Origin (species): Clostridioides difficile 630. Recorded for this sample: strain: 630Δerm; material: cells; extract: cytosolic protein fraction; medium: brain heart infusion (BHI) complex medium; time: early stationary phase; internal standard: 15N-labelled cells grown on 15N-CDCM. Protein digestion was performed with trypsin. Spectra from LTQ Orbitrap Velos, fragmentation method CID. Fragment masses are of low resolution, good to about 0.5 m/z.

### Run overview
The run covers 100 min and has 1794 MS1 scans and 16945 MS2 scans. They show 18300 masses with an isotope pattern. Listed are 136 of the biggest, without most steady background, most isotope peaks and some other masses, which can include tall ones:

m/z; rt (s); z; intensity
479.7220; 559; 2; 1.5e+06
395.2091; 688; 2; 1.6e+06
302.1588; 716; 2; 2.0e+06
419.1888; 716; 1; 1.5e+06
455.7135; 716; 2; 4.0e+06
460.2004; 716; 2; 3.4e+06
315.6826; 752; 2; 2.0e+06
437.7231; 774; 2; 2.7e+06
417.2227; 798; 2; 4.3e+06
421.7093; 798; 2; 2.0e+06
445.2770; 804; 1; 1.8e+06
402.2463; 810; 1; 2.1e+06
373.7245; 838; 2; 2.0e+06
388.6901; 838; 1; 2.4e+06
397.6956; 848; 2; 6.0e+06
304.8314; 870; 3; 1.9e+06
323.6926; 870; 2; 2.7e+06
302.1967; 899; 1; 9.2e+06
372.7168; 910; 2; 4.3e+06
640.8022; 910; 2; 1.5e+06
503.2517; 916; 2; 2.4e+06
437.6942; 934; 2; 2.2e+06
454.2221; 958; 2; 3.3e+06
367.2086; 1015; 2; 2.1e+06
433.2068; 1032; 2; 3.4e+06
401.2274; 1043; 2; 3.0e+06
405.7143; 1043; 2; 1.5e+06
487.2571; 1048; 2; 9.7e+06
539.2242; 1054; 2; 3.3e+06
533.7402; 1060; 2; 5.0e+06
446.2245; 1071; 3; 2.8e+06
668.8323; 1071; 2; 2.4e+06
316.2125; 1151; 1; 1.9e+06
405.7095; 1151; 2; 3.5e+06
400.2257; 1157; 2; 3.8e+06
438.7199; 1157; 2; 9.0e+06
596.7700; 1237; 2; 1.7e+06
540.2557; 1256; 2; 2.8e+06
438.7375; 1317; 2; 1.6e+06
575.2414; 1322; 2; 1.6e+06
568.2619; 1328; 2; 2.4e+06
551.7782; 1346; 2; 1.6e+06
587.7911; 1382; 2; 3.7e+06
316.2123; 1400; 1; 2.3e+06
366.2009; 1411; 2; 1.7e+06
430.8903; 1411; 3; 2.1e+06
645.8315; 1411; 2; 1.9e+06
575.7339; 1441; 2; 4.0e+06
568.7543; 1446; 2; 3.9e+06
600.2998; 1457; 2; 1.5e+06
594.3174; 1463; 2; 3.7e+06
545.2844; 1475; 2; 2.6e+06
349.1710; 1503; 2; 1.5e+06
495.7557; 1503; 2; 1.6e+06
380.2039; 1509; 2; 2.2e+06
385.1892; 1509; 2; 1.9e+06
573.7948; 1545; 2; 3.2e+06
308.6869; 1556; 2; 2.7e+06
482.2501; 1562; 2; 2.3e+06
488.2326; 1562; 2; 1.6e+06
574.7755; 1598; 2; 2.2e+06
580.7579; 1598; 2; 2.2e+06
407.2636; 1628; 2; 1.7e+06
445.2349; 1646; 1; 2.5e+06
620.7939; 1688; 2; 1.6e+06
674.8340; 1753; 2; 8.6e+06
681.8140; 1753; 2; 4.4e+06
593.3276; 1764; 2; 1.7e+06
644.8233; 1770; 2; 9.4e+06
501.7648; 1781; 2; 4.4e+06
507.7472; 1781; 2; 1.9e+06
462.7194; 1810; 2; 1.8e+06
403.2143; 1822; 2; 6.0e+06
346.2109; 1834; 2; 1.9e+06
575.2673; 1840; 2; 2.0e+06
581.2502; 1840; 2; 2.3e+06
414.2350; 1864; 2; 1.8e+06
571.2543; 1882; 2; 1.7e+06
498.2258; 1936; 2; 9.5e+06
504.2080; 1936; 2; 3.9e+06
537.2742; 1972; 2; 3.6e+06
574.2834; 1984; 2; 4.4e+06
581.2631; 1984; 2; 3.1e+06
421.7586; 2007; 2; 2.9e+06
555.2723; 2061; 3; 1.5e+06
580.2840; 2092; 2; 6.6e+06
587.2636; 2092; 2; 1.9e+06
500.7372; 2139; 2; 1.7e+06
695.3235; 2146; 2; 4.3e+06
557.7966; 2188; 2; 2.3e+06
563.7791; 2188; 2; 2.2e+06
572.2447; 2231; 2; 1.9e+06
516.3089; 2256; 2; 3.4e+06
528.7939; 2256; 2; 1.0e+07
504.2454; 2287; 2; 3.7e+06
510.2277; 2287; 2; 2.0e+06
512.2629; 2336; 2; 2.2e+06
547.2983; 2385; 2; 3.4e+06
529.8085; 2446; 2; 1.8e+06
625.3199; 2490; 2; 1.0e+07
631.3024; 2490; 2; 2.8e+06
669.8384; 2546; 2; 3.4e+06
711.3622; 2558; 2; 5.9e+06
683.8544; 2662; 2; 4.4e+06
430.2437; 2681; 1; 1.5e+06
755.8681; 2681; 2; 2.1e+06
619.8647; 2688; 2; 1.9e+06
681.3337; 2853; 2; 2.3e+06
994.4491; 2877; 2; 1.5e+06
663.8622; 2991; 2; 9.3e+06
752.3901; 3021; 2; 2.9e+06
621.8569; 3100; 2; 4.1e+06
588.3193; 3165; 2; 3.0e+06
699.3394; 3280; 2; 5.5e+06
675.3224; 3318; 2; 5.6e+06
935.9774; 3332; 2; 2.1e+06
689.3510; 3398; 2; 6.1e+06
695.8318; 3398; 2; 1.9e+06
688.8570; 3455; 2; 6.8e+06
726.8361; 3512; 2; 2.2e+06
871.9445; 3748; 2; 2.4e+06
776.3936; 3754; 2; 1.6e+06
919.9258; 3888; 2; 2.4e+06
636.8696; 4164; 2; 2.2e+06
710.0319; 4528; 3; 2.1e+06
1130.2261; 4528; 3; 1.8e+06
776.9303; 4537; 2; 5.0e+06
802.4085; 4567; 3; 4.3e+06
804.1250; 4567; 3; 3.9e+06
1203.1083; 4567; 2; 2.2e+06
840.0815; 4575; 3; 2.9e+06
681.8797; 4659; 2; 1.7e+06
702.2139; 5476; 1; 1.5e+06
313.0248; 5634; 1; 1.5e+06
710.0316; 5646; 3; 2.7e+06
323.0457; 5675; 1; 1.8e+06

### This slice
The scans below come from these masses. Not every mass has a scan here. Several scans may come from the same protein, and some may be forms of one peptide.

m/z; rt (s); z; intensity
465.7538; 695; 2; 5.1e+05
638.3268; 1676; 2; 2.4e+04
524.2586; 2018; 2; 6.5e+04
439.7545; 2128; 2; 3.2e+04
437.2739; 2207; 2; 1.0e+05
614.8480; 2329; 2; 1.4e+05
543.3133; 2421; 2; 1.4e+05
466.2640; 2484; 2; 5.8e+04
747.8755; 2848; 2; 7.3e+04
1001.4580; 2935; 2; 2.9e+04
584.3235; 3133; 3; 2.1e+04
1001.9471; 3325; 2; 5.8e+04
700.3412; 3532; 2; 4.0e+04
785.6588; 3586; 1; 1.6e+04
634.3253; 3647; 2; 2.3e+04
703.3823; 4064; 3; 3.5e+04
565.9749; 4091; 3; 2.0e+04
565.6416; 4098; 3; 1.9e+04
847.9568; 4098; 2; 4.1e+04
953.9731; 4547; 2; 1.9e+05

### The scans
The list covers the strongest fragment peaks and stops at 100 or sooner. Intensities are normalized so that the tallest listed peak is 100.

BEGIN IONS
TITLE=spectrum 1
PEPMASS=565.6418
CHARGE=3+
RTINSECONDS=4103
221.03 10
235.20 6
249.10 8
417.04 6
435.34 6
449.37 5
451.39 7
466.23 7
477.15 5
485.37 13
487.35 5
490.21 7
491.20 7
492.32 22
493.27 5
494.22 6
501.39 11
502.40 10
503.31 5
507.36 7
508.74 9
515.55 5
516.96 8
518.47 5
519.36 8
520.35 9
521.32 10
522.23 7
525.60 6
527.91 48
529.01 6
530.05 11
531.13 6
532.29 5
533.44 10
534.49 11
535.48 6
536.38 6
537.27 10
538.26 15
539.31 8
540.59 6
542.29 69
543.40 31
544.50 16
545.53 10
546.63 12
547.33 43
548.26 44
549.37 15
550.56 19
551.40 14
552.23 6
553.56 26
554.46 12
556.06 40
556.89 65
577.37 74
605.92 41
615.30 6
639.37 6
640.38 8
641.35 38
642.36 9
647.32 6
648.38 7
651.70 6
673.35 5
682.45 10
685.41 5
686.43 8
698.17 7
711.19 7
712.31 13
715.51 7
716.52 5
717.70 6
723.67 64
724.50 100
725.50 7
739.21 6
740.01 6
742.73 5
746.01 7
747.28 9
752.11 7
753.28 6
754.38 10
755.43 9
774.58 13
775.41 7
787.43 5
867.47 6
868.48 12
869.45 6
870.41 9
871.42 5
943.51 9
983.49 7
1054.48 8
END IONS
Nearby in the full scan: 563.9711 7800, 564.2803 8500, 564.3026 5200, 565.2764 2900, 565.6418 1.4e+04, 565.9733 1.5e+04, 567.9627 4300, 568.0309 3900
Identified fragments:
577.37,b11++
542.29,y6
527.91,b10++
605.92,b12++
556.06,y12++
641.35,y7
543.40,y6 isotope
492.32,b9++
485.37,y5
712.31,y8
642.36,y7 isotope
870.41,b8
1054.48,b10
983.49,b9
698.17,b6
871.42,b8 isotope
Interpretation: NQNDLIDGLAVGPLGAK, probability 90%
Protein: Cell wall binding protein cwp13 (cwp13, Q186V9)

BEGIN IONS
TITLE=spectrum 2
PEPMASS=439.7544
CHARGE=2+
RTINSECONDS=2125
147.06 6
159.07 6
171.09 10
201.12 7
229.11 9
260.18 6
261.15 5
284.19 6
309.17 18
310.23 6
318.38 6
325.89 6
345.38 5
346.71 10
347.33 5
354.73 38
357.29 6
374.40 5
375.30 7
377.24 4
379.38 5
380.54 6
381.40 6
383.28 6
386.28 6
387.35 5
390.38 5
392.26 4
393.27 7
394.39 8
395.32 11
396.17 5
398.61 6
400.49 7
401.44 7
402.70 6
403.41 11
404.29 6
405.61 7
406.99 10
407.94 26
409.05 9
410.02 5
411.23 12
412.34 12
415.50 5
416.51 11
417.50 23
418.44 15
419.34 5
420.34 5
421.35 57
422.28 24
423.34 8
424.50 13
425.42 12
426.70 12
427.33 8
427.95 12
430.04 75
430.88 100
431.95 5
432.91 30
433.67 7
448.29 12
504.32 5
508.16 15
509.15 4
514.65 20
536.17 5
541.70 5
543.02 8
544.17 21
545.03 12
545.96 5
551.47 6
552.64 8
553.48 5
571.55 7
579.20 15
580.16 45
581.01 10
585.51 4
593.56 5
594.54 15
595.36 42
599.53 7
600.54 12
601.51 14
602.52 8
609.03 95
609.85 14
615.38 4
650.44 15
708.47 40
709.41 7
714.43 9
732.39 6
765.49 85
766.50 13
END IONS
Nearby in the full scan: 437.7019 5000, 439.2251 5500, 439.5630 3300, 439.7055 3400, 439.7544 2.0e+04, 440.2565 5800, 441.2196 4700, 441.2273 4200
Identified fragments:
430.88,prec-H2O++
765.49,y7
595.36,y5
708.47,y6
354.73,y6++
766.50,y7 isotope
448.29,y4
171.09,b2
714.43,b7-H2O
709.41,y6 isotope
284.19,b3
260.18,y2
147.06,y1
732.39,b7
347.33,y3
Interpretation: LGLM[Oxidation]TSIK, probability 99%
Protein: Cell wall binding protein cwp13 (cwp13, Q186V9)

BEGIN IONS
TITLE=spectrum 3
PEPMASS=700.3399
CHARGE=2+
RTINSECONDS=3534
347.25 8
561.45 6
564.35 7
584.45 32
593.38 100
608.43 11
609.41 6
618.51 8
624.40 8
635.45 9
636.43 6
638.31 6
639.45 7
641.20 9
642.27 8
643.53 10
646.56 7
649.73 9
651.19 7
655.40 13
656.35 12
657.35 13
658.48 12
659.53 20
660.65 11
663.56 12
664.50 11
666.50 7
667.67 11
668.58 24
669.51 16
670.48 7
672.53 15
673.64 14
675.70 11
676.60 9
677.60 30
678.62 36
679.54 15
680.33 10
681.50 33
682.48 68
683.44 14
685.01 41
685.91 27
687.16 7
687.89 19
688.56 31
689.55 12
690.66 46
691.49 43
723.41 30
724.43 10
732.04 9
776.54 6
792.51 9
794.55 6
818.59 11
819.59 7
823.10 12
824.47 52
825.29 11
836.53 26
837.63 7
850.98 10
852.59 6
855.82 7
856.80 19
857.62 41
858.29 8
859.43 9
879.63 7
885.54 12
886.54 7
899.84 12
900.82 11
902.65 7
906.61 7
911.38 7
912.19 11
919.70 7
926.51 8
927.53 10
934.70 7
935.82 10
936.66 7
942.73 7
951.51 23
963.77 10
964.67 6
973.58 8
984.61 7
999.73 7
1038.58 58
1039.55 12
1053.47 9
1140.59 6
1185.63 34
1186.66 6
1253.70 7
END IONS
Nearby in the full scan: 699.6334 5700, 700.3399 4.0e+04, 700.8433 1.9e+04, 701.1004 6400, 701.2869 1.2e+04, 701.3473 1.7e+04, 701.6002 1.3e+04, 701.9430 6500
Identified fragments:
593.38,y10++
1038.58,y9
1185.63,y10
723.41,y6
836.53,y7
951.51,y8
1039.55,y9 isotope
608.43,y5
724.43,y6 isotope
792.51,b7
1053.47,b9
347.25,y3
1253.70,b11
564.35,b5
837.63,y7 isotope
1186.66,y10 isotope
1140.59,b10
Interpretation: TLM[Oxidation]SDIDNFSIK, probability 99%
Protein: Cell wall binding protein cwp13 (cwp13, Q186V9)

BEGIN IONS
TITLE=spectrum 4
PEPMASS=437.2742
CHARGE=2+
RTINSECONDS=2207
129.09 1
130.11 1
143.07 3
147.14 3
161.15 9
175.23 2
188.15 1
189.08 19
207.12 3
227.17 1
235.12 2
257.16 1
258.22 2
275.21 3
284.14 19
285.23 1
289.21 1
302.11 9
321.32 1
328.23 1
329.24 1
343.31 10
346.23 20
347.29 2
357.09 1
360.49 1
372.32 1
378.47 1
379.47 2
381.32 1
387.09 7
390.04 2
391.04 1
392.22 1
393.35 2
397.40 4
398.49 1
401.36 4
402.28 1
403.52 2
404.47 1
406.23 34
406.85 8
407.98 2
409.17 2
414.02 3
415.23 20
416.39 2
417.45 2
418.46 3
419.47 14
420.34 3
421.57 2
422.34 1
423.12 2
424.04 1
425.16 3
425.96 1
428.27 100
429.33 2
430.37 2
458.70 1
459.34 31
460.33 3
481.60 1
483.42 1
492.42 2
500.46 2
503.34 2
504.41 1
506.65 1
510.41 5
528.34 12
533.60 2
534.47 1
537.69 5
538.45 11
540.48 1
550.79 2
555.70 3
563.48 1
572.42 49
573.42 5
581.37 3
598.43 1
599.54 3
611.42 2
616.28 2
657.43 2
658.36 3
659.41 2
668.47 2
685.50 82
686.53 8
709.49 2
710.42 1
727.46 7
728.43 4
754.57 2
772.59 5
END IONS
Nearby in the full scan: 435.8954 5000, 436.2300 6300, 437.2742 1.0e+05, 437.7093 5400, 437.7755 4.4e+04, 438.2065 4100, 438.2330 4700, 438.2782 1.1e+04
Identified fragments:
428.27,prec-H2O++
685.50,y6
572.42,y5
459.34,y4
415.23,b4
346.23,y3
284.14,b3-H2O
189.08,b2
528.34,b5
343.31,y6++
161.15,a2
302.11,b3
686.53,y6 isotope
727.46,b7
772.59,y7
510.41,b5-H2O
573.42,y5 isotope
728.43,b7 isotope
599.54,b6
147.14,y1
581.37,b6-H2O
275.21,y2
460.33,y4 isotope
416.39,b4 isotope
668.47,y6-NH3
709.49,b7-H2O
258.22,y2-NH3
Interpretation: TSLLLAQK, probability 99%
Protein: Cell wall binding protein cwp13 (cwp13, Q186V9)

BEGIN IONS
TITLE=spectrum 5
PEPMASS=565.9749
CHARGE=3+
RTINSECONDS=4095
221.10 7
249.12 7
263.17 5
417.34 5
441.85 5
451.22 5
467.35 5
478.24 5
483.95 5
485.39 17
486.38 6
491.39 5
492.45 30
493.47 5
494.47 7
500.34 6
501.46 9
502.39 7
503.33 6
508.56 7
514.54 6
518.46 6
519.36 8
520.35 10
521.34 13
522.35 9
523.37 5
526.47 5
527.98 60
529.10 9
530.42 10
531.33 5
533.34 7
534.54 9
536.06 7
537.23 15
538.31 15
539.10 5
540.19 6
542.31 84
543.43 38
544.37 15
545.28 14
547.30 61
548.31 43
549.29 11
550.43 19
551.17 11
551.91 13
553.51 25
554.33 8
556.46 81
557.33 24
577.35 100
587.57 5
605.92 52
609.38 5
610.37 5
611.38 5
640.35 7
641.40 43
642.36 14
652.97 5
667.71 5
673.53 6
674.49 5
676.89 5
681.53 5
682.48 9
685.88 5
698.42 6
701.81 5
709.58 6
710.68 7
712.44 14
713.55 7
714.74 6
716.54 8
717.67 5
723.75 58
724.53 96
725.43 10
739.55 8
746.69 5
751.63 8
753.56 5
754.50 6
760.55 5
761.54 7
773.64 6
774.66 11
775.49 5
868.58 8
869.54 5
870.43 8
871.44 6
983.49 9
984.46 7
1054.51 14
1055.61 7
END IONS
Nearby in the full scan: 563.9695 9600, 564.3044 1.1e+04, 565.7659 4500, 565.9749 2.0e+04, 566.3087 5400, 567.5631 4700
Identified fragments:
577.35,b11++
542.31,y6
527.98,b10++
605.92,b12++
641.40,y7
543.43,y6 isotope
492.45,b9++
485.39,y5
1054.51,b10
712.44,y8
642.36,y7 isotope
983.49,b9
870.43,b8
739.55,b15++
713.55,y8 isotope
984.46,b9 isotope
1055.61,b10 isotope
698.42,b6
486.38,y5 isotope
467.35,y5-H2O
441.85,y10++
Interpretation: NQNDLIDGLAVGPLGAK with an M+1 precursor, probability 90%
Protein: Cell wall binding protein cwp13 (cwp13, Q186V9)

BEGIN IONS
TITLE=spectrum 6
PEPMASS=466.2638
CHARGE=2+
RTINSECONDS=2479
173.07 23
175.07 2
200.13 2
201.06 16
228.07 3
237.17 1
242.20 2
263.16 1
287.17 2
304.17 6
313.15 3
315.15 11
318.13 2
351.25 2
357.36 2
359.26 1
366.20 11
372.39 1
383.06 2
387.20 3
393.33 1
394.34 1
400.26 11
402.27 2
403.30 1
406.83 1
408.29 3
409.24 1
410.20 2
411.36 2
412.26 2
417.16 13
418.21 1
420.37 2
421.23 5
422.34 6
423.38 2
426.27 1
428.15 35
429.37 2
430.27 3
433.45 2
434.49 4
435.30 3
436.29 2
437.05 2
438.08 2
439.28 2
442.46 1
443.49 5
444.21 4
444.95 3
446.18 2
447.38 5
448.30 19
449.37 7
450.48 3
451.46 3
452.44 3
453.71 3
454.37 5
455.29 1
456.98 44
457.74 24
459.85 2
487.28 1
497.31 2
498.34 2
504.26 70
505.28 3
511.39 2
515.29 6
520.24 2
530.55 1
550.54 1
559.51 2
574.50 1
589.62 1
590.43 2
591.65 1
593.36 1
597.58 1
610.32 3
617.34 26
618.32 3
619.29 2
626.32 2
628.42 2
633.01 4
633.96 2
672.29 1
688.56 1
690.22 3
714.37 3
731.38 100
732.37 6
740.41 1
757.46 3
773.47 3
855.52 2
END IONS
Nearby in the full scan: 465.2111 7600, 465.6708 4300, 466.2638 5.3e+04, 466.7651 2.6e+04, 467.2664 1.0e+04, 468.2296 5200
Identified fragments:
731.38,y6
504.26,y4
456.98,prec-H2O++
428.15,b4
617.34,y5
173.07,a2
201.06,b2
417.16,y3
400.26,a4 or y3-NH3
315.15,b3
366.20,y6++
515.29,b5
732.37,y6 isotope
304.17,y2
610.32,b6-H2O
505.28,y4 isotope
714.37,y6-NH3
757.46,b7
618.32,y5 isotope
410.20,b4-H2O
175.07,y1
418.21,y3 isotope
Interpretation: SLNISIER, probability 99%
Protein: Cell wall binding protein cwp13 (cwp13, Q186V9)

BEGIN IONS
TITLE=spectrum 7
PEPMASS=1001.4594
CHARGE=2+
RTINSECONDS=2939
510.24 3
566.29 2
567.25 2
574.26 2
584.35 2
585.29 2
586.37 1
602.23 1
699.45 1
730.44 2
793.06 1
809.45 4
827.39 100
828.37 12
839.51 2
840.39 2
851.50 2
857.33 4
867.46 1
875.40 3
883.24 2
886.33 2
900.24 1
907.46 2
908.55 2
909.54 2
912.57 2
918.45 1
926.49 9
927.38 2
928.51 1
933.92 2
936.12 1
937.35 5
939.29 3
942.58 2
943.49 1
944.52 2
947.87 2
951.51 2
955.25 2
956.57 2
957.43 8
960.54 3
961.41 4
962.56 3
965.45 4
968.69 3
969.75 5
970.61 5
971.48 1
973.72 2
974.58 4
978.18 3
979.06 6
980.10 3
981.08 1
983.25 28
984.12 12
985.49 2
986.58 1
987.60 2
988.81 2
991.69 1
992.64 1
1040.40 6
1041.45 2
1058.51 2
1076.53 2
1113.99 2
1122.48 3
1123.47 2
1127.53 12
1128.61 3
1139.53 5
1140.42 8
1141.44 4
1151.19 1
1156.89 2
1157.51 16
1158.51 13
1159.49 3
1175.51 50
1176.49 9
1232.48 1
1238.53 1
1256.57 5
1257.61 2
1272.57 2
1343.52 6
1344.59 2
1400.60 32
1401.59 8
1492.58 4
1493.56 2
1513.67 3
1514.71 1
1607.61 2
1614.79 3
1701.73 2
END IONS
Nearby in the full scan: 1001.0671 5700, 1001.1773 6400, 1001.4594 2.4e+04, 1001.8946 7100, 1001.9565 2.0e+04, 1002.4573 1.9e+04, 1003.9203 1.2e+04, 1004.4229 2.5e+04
Identified fragments:
827.39,y7
1175.51,b12
1400.60,y13
1157.51,b12-H2O
1127.53,y10
828.37,y7 isotope
1176.49,b12 isotope
926.49,y8
1401.59,y13 isotope
1343.52,y12
1256.57,y11
1492.58,b15
809.45,y7-H2O
857.33,b9-H2O
1513.67,y14
1128.61,y10 isotope
875.40,b9
510.24,y4
1614.79,y15
1076.53,b11
1493.56,b15 isotope
1058.51,b11-H2O
1701.73,y16
927.38,y8 isotope
730.44,y6
1344.59,y12 isotope
1257.61,y11 isotope
1514.71,y14 isotope
Interpretation: NGESTIGSESNVPGYDTFK, probability 99%
Protein: Cell wall binding protein cwp13 (cwp13, Q186V9)

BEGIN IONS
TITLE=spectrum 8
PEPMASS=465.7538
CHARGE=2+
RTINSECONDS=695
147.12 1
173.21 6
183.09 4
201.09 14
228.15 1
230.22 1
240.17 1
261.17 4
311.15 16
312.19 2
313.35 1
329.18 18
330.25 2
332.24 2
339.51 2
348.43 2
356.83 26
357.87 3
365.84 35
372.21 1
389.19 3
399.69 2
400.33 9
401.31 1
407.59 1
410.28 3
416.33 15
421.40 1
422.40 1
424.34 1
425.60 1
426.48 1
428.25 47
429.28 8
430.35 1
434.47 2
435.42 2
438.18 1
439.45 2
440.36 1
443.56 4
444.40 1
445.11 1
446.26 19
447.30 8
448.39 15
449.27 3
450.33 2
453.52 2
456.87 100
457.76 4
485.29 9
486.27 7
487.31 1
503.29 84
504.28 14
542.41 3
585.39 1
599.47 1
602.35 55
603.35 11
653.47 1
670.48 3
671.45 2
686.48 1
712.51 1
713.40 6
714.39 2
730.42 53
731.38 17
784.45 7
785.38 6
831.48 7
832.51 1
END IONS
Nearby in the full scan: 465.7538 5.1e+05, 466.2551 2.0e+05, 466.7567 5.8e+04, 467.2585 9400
Identified fragments:
456.87,prec-H2O++
503.29,y6
602.35,y7
730.42,y8
428.25,b4
365.84,y8++
446.26,y5
329.18,b3
731.38,y8 isotope
311.15,b3-H2O
416.33,y9++
201.09,b2
504.28,y6 isotope
603.35,y7 isotope
485.29,b5
400.33,a4
447.30,y5 isotope
784.45,b9
831.48,y9
173.21,a2
713.40,y8-NH3
261.17,y2
183.09,b2-H2O
542.41,b6
670.48,b8
389.19,y4
410.28,b4-H2O
714.39,y8-NH3 isotope
332.24,y3
832.51,y9 isotope
Interpretation: VTQVGGGANK, probability 99%
Protein: Cell wall binding protein cwp13 (cwp13, Q186V9)

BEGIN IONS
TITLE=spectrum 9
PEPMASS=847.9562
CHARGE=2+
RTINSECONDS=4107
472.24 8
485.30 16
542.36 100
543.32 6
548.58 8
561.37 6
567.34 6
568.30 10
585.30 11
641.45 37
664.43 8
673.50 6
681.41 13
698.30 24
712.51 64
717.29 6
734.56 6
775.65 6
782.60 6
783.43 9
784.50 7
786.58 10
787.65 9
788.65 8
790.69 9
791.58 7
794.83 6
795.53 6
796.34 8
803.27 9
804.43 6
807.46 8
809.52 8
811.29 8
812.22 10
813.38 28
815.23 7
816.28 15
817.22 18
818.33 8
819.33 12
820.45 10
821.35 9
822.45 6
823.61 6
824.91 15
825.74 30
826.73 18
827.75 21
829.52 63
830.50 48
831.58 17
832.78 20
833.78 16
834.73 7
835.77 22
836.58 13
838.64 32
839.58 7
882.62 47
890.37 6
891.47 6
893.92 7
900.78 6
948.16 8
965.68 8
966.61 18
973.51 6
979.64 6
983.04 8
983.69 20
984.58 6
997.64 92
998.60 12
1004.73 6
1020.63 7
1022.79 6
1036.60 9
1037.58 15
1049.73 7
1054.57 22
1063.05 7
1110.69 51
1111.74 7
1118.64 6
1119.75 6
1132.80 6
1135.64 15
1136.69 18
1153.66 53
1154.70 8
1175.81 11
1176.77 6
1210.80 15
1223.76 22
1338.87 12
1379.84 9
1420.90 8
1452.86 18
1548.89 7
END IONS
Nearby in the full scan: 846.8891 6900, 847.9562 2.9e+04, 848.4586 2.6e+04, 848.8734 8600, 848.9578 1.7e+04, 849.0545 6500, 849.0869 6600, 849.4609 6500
The same neutral mass as scan 1, in a different charge state and at about the same time. The peaks in common include that scan's b6, b10, y5, y6, y7 and y8.
Identified fragments:
542.36,y6
997.64,y11
712.51,y8
1153.66,b11
1110.69,y12
882.62,y10
641.45,y7
838.64,prec-H2O++
813.38,b7
698.30,b6
1223.76,y13
1054.57,b10
1136.69,b11-NH3
1452.86,y15
485.30,y5
1037.58,b10-NH3
1210.80,b12
1135.64,b11-H2O
681.41,b6-NH3
998.60,y11 isotope
1338.87,y14
585.30,b5
568.30,b5-NH3
1036.60,b10-H2O
1154.70,b11 isotope
1420.90,b14
796.34,b7-NH3
472.24,b4
1111.74,y12 isotope
1548.89,b16
543.32,y6 isotope
979.64,y11-H2O
795.53,b7-H2O
567.34,b5-H2O
Interpretation: NQNDLIDGLAVGPLGAK, probability 99%
Protein: Cell wall binding protein cwp13 (cwp13, Q186V9)

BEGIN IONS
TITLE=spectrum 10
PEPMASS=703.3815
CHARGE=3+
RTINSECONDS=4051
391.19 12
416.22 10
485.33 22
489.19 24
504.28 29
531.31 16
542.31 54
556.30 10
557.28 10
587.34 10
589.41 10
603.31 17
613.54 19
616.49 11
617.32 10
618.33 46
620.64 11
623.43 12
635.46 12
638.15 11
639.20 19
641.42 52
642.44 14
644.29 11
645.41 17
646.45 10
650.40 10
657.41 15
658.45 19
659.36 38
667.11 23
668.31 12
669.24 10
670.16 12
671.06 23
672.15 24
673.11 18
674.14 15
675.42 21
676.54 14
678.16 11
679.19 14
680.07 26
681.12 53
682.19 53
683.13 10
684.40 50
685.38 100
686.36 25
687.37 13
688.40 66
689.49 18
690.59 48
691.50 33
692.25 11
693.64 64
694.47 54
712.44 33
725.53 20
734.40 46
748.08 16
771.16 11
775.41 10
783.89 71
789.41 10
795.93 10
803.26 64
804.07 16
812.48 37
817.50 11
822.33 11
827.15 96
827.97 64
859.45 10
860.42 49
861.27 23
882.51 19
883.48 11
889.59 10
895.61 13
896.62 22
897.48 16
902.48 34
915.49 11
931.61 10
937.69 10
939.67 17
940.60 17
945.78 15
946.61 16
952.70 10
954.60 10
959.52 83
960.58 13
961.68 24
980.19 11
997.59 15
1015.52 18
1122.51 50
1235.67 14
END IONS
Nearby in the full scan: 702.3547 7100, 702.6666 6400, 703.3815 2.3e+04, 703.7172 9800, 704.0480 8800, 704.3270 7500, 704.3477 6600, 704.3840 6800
Against scan 1, the neutral mass is about 413.22 Da heavier. The peaks in common include that scan's y5, y6, y7 and y8. Moved by the same mass, divided by the ion's charge: that scan's b10++ to 734.40 (b14++ here), b11++ to 783.89 (b15++ here), b12++ to 812.48 (b16++ here).
Identified fragments:
783.89,b15++
542.31,y6
641.42,y7
734.40,b14++
812.48,b16++
712.44,y8
485.33,y5
882.51,y10
997.59,y11
670.16,y14++
623.43,y7-H2O
883.48,y10 isotope
556.30,b10++ or y12++
Interpretation: N[Deamidated]GIKNQNDLIDGLAVGPLGAK, probability 75%; or NGIKN[Deamidated]QNDLIDGLAVGPLGAK, probability 5%; or NGIKNQN[Deamidated]DLIDGLAVGPLGAK, probability 5%
Protein: Cell wall binding protein cwp13 (cwp13, Q186V9)

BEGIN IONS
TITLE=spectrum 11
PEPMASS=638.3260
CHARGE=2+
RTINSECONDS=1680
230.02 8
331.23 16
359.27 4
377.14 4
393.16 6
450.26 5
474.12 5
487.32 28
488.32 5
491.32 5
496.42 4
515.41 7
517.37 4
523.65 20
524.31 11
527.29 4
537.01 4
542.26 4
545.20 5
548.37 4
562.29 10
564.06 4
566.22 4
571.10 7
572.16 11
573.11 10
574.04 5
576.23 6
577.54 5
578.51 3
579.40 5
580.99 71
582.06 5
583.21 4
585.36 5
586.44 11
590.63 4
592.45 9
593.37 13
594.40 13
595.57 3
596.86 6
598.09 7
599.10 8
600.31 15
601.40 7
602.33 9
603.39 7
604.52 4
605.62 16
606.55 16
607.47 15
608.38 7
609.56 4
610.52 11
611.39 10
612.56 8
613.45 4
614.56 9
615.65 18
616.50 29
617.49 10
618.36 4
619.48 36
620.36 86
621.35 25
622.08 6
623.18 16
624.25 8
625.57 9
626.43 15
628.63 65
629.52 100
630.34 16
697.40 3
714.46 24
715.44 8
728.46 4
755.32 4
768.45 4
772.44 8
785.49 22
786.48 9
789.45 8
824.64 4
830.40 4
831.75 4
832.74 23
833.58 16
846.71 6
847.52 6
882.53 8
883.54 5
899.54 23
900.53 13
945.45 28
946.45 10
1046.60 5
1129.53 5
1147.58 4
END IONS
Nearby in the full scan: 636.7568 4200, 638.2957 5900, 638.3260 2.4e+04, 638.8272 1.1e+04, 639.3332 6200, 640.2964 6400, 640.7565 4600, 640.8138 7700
Identified fragments:
629.52,prec-H2O++
580.99,y10++
487.32,y4
945.45,b8
714.46,y6
899.54,y8
785.49,y7
331.23,y3
600.31,y5
900.53,y8 isotope
562.29,b5
946.45,b8 isotope
786.48,y7 isotope
772.44,b7-NH3
715.44,y6 isotope
789.45,b7
882.53,y8-NH3
230.02,b2
601.40,y5 isotope
1046.60,y9
488.32,y4 isotope
450.26,y8++
883.54,y8-NH3 isotope
545.20,b5-NH3
1129.53,b10
474.12,b4-NH3
491.32,b4
377.14,b3
768.45,y7-NH3
697.40,y6-NH3
Interpretation: DNFNANIRPSK, probability 99%
Protein: Cell wall binding protein cwp13 (cwp13, Q186V9)

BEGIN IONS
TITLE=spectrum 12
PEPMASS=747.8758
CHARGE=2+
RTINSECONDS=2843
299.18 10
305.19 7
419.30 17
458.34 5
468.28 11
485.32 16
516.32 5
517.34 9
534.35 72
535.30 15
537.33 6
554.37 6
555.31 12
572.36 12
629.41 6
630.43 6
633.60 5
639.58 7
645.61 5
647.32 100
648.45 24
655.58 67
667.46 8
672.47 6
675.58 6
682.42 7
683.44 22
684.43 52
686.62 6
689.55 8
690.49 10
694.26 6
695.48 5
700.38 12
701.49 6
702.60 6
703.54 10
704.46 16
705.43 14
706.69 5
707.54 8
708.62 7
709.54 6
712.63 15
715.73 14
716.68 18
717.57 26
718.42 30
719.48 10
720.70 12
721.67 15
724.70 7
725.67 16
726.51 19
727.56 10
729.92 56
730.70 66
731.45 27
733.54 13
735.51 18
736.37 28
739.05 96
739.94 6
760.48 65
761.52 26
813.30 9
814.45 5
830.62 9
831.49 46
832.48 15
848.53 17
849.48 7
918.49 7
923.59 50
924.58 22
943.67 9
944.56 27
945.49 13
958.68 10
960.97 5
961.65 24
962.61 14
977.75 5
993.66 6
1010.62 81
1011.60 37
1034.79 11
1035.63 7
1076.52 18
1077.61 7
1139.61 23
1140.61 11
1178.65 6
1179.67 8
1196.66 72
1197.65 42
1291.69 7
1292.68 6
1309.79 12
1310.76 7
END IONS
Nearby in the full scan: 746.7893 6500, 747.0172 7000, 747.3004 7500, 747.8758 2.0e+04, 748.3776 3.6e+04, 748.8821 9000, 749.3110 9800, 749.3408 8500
Identified fragments:
647.32,y6
739.05,prec-H2O++
1010.62,y9
534.35,y5
1196.66,y11
655.58,y12++
760.48,y7
923.59,y8
831.49,b8-NH3
1197.65,y11 isotope
1011.60,y9 isotope
718.42,b7-NH3
944.56,b9-NH3
761.52,y7 isotope
648.45,y6 isotope
961.65,b9
1139.61,y10
924.58,y8 isotope
735.51,b7
1076.52,b10
419.30,y4
848.53,b8
485.32,b5
535.30,y5 isotope
832.48,b8-NH3 isotope
712.63,y13++
962.61,b9 isotope
945.49,b9-NH3 isotope
555.31,b6-NH3
572.36,b6
1309.79,y12
468.28,b5-NH3
1140.61,y10 isotope
719.48,b7-NH3 isotope
299.18,b3
517.34,y5-NH3
1179.67,y11-NH3
1310.76,y12 isotope
305.19,y3
1077.61,b10 isotope
849.48,b8 isotope
630.43,y6-NH3
554.37,b6-H2O
629.41,y6-H2O
1178.65,y11-H2O
993.66,y9-NH3
516.32,y5-H2O
Interpretation: ANLGESYIIDNTGK, probability 99%
Protein: Cell wall binding protein cwp13 (cwp13, Q186V9)

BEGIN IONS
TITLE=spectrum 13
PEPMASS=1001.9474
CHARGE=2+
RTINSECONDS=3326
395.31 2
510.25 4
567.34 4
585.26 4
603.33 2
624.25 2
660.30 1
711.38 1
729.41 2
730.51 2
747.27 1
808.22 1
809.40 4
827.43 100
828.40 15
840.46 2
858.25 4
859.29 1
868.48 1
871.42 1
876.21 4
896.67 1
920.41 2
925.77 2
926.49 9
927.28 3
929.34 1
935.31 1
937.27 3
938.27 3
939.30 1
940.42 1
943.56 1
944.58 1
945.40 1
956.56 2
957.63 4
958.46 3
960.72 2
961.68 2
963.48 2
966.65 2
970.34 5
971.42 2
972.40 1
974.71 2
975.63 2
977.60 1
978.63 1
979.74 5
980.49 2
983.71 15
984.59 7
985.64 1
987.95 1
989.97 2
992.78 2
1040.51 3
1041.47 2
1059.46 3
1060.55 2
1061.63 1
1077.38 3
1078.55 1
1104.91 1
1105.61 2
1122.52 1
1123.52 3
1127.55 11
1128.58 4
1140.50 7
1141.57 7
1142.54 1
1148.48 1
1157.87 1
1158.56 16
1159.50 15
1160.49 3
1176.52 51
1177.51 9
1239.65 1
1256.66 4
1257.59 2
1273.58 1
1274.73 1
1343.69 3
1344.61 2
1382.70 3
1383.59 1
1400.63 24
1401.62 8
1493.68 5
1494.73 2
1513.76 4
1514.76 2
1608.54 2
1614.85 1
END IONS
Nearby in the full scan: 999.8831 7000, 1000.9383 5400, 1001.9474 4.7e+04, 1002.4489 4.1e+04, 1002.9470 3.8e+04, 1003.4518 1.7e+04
Compared with scan 7, this peptide measures about 0.98 Da heavier. Shared peaks include that scan's y4, y7, y8, y10, y12, y13 and y14.
Identified fragments:
827.43,y7
1176.52,b12
1400.63,y13
1158.56,b12-H2O
828.40,y7 isotope
1127.55,y10
1177.51,b12 isotope
926.49,y8
1401.62,y13 isotope
1493.68,b15
809.40,y7-H2O
1513.76,y14
585.26,b6-H2O
1128.58,y10 isotope
510.25,y4
1040.51,y9
1343.69,y12
1077.38,b11
1382.70,y13-H2O
1059.46,b11-H2O
1041.47,y9 isotope
1344.61,y12 isotope
1494.73,b15 isotope
1514.76,y14 isotope
1060.55,b11-H2O isotope
1078.55,b11 isotope
Interpretation: N[Deamidated]GESTIGSESNVPGYDTFK, probability 98%
Protein: Cell wall binding protein cwp13 (cwp13, Q186V9)

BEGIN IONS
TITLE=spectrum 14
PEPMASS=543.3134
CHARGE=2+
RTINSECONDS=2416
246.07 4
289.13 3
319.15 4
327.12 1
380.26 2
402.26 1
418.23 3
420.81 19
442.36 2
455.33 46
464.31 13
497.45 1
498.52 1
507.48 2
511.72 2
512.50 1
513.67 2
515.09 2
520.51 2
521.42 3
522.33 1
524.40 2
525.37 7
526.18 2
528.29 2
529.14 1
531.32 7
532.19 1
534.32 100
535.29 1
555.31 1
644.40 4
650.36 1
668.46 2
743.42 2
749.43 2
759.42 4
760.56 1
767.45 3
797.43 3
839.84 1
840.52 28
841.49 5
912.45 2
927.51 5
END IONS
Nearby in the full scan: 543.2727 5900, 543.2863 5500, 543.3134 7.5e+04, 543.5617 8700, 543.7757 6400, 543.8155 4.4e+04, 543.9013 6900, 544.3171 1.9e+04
Identified fragments:
534.32,prec-H2O++
455.33,y9-H2O++
840.52,y8
420.81,y8++
464.31,y9++
531.32,y5
841.49,y8 isotope
927.51,y9
319.15,y3
246.07,b3
644.40,y6
418.23,y4
767.45,b8
442.36,b5
668.46,b7
749.43,b8-H2O
532.19,y5 isotope
Interpretation: TGSPVILVGDK, probability 99%
Protein: Cell wall binding protein cwp13 (cwp13, Q186V9)

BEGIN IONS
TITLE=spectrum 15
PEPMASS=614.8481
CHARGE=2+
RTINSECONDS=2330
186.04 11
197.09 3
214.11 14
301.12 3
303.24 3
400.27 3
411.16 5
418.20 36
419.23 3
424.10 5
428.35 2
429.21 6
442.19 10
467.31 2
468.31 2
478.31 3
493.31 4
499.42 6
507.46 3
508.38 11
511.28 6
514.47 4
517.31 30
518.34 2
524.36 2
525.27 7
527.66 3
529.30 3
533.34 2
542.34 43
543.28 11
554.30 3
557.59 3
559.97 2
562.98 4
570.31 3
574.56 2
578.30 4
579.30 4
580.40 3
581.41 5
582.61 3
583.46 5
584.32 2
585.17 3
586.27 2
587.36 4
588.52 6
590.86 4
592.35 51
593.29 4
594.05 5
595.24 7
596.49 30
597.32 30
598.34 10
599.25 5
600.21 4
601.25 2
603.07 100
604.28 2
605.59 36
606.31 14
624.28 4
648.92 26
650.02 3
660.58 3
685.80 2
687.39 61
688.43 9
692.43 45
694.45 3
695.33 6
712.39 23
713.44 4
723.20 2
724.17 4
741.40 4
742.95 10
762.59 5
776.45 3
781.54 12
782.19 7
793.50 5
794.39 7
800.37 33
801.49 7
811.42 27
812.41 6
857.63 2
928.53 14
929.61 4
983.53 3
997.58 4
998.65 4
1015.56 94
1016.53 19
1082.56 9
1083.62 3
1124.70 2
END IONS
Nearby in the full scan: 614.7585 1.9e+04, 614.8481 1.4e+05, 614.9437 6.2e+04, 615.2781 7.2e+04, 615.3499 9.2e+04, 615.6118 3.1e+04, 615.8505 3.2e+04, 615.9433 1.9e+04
Identified fragments:
1015.56,y10
687.39,y7
542.34,b5
418.20,y4
605.59,prec-H2O++
800.37,y8
517.31,y5
811.42,b8
712.39,b7
1016.53,y10 isotope
928.53,y9
214.11,b2
508.38,y10++
543.28,b5 isotope
186.04,a2
1082.56,b11
688.43,y7 isotope
794.39,b8-NH3
525.27,b5-NH3
801.49,y8 isotope
595.24,b6-H2O
812.41,b8 isotope
695.33,b7-NH3
429.21,b4
793.50,b8-H2O
411.16,b4-H2O
929.61,y9 isotope
997.58,y10-H2O
713.44,b7 isotope
419.23,y4 isotope
303.24,y3
197.09,b2-NH3
694.45,b7-H2O
983.53,b10
1083.62,b11 isotope
301.12,b3
518.34,y5 isotope
524.36,b5-H2O
Interpretation: NVSQIAVVN[Deamidated]GVK, probability 98%
Protein: Cell wall binding protein cwp13 (cwp13, Q186V9)

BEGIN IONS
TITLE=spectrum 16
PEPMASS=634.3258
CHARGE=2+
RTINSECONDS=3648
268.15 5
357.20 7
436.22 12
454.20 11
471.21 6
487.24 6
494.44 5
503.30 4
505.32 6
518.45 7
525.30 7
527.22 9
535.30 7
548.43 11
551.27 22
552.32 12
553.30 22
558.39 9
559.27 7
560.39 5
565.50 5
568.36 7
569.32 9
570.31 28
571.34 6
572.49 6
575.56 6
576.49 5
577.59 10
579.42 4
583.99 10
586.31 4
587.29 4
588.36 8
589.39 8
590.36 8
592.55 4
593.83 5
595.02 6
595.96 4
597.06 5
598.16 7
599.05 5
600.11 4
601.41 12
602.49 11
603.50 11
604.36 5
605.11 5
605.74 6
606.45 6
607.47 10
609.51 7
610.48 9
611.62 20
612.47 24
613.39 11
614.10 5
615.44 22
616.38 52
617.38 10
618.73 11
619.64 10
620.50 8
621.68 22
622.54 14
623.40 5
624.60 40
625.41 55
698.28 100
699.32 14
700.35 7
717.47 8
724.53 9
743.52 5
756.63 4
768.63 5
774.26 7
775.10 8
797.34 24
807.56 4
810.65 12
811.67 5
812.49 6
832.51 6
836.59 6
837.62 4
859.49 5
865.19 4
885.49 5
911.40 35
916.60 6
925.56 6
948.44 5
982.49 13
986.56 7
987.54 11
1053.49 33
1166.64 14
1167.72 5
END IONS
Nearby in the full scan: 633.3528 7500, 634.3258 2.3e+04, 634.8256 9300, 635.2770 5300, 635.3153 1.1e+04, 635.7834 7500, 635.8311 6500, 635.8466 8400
Identified fragments:
698.28,y5
625.41,prec-H2O++
911.40,y7
1053.49,y9
570.31,b6
797.34,y6
553.30,b6-NH3
551.27,y4
982.49,y8
436.22,y3
454.20,b5-NH3
527.22,y9++
717.47,b7
357.20,b4
832.51,b8
571.34,b6 isotope
471.21,b5
268.15,b3-H2O
Interpretation: ITAANVFDFNR, probability 99%
Protein: Cell wall binding protein cwp13 (cwp13, Q186V9)

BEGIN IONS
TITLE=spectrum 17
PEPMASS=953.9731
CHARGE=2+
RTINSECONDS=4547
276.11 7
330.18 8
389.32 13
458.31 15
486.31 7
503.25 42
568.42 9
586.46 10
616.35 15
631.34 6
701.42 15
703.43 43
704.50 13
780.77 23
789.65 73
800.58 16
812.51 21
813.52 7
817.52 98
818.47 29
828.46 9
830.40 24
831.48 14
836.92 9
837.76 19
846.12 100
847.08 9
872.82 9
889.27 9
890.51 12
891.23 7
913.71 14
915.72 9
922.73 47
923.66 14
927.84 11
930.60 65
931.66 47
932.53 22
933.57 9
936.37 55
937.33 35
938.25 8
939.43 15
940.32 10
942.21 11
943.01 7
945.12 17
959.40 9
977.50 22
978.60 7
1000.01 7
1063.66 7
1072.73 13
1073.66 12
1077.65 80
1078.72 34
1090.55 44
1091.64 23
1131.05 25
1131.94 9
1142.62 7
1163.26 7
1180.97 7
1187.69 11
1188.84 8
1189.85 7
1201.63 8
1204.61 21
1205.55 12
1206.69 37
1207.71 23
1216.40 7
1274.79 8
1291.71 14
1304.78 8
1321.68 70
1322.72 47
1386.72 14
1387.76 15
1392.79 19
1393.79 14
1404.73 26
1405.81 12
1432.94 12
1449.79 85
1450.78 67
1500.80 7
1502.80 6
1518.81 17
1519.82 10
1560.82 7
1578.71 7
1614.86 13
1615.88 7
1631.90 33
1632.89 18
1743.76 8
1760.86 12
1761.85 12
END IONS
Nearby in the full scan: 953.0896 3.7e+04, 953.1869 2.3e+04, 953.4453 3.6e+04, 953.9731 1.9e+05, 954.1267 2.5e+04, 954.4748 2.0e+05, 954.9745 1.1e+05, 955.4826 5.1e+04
Identified fragments:
846.12,y15++
817.52,y7
1449.79,y13
1077.65,y9
789.65,y14++
1321.68,y11
1450.78,y13 isotope
930.60,y8
931.66,y8 isotope
1322.72,y11 isotope
1090.55,b10
703.43,y6
503.25,y4
1206.69,y10
1078.72,y9 isotope
1631.90,b15
818.47,y7 isotope
1404.73,b13
830.40,b8
1091.64,b10 isotope
1207.71,y10 isotope
977.50,b9
1204.61,b11
1392.79,y12
1632.89,b15 isotope
1518.81,b14
945.12,prec-H2O++
616.35,y5
458.31,b4
701.42,b7
1387.76,b13-NH3
1393.79,y12 isotope
831.48,b8 isotope
1291.71,b12
1386.72,b13-H2O
389.32,y3
1614.86,b15-NH3
704.50,y6 isotope
1405.81,b13 isotope
1760.86,b16
1761.85,b16 isotope
1205.55,b11 isotope
1519.82,b14 isotope
586.46,b6
568.42,b6-H2O
959.40,b9-H2O
1743.76,b16-NH3
330.18,b3
1304.78,y11-NH3
486.31,y4-NH3
1560.82,y14-NH3
1500.80,b14-H2O
276.11,y2
978.60,b9 isotope
1615.88,b15-NH3 isotope
Interpretation: SELQGADEFLNSLNIEK, probability 99%
Protein: Cell wall binding protein cwp13 (cwp13, Q186V9)

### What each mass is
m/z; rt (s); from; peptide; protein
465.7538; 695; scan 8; VTQVGGGANK; cwp13
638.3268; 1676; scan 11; DNFNANIRPSK; cwp13
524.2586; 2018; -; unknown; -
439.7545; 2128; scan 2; LGLM[Oxidation]TSIK; cwp13
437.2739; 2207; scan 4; TSLLLAQK; cwp13
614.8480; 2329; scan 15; NVSQIAVVN[Deamidated]GVK; cwp13
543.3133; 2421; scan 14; TGSPVILVGDK; cwp13
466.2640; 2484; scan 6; SLNISIER; cwp13
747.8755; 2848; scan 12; ANLGESYIIDNTGK; cwp13
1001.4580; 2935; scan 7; NGESTIGSESNVPGYDTFK; cwp13
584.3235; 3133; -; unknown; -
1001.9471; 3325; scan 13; N[Deamidated]GESTIGSESNVPGYDTFK; cwp13
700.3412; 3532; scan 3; TLM[Oxidation]SDIDNFSIK; cwp13
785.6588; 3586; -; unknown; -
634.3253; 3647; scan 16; ITAANVFDFNR; cwp13
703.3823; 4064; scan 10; N[Deamidated]GIKNQNDLIDGLAVGPLGAK (uncertain); cwp13
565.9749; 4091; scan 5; NQNDLIDGLAVGPLGAK with an M+1 precursor; cwp13
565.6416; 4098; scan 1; NQNDLIDGLAVGPLGAK; cwp13
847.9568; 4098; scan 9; NQNDLIDGLAVGPLGAK; cwp13
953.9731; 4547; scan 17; SELQGADEFLNSLNIEK; cwp13

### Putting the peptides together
- Scans 1, 2, 3, 4, 5, 6, 7, 8, 9, 10, 11, 12, 13, 14, 15, 16 and 17: 14 peptides of Cell wall binding protein cwp13 (cwp13, Q186V9). These scans cover residues 94-101, 270-280, 308-319, 346-356, 430-448, 451-464, 589-596, 605-612, 618-629, 655-671, 725-756 and 773-782 of its 795 residues.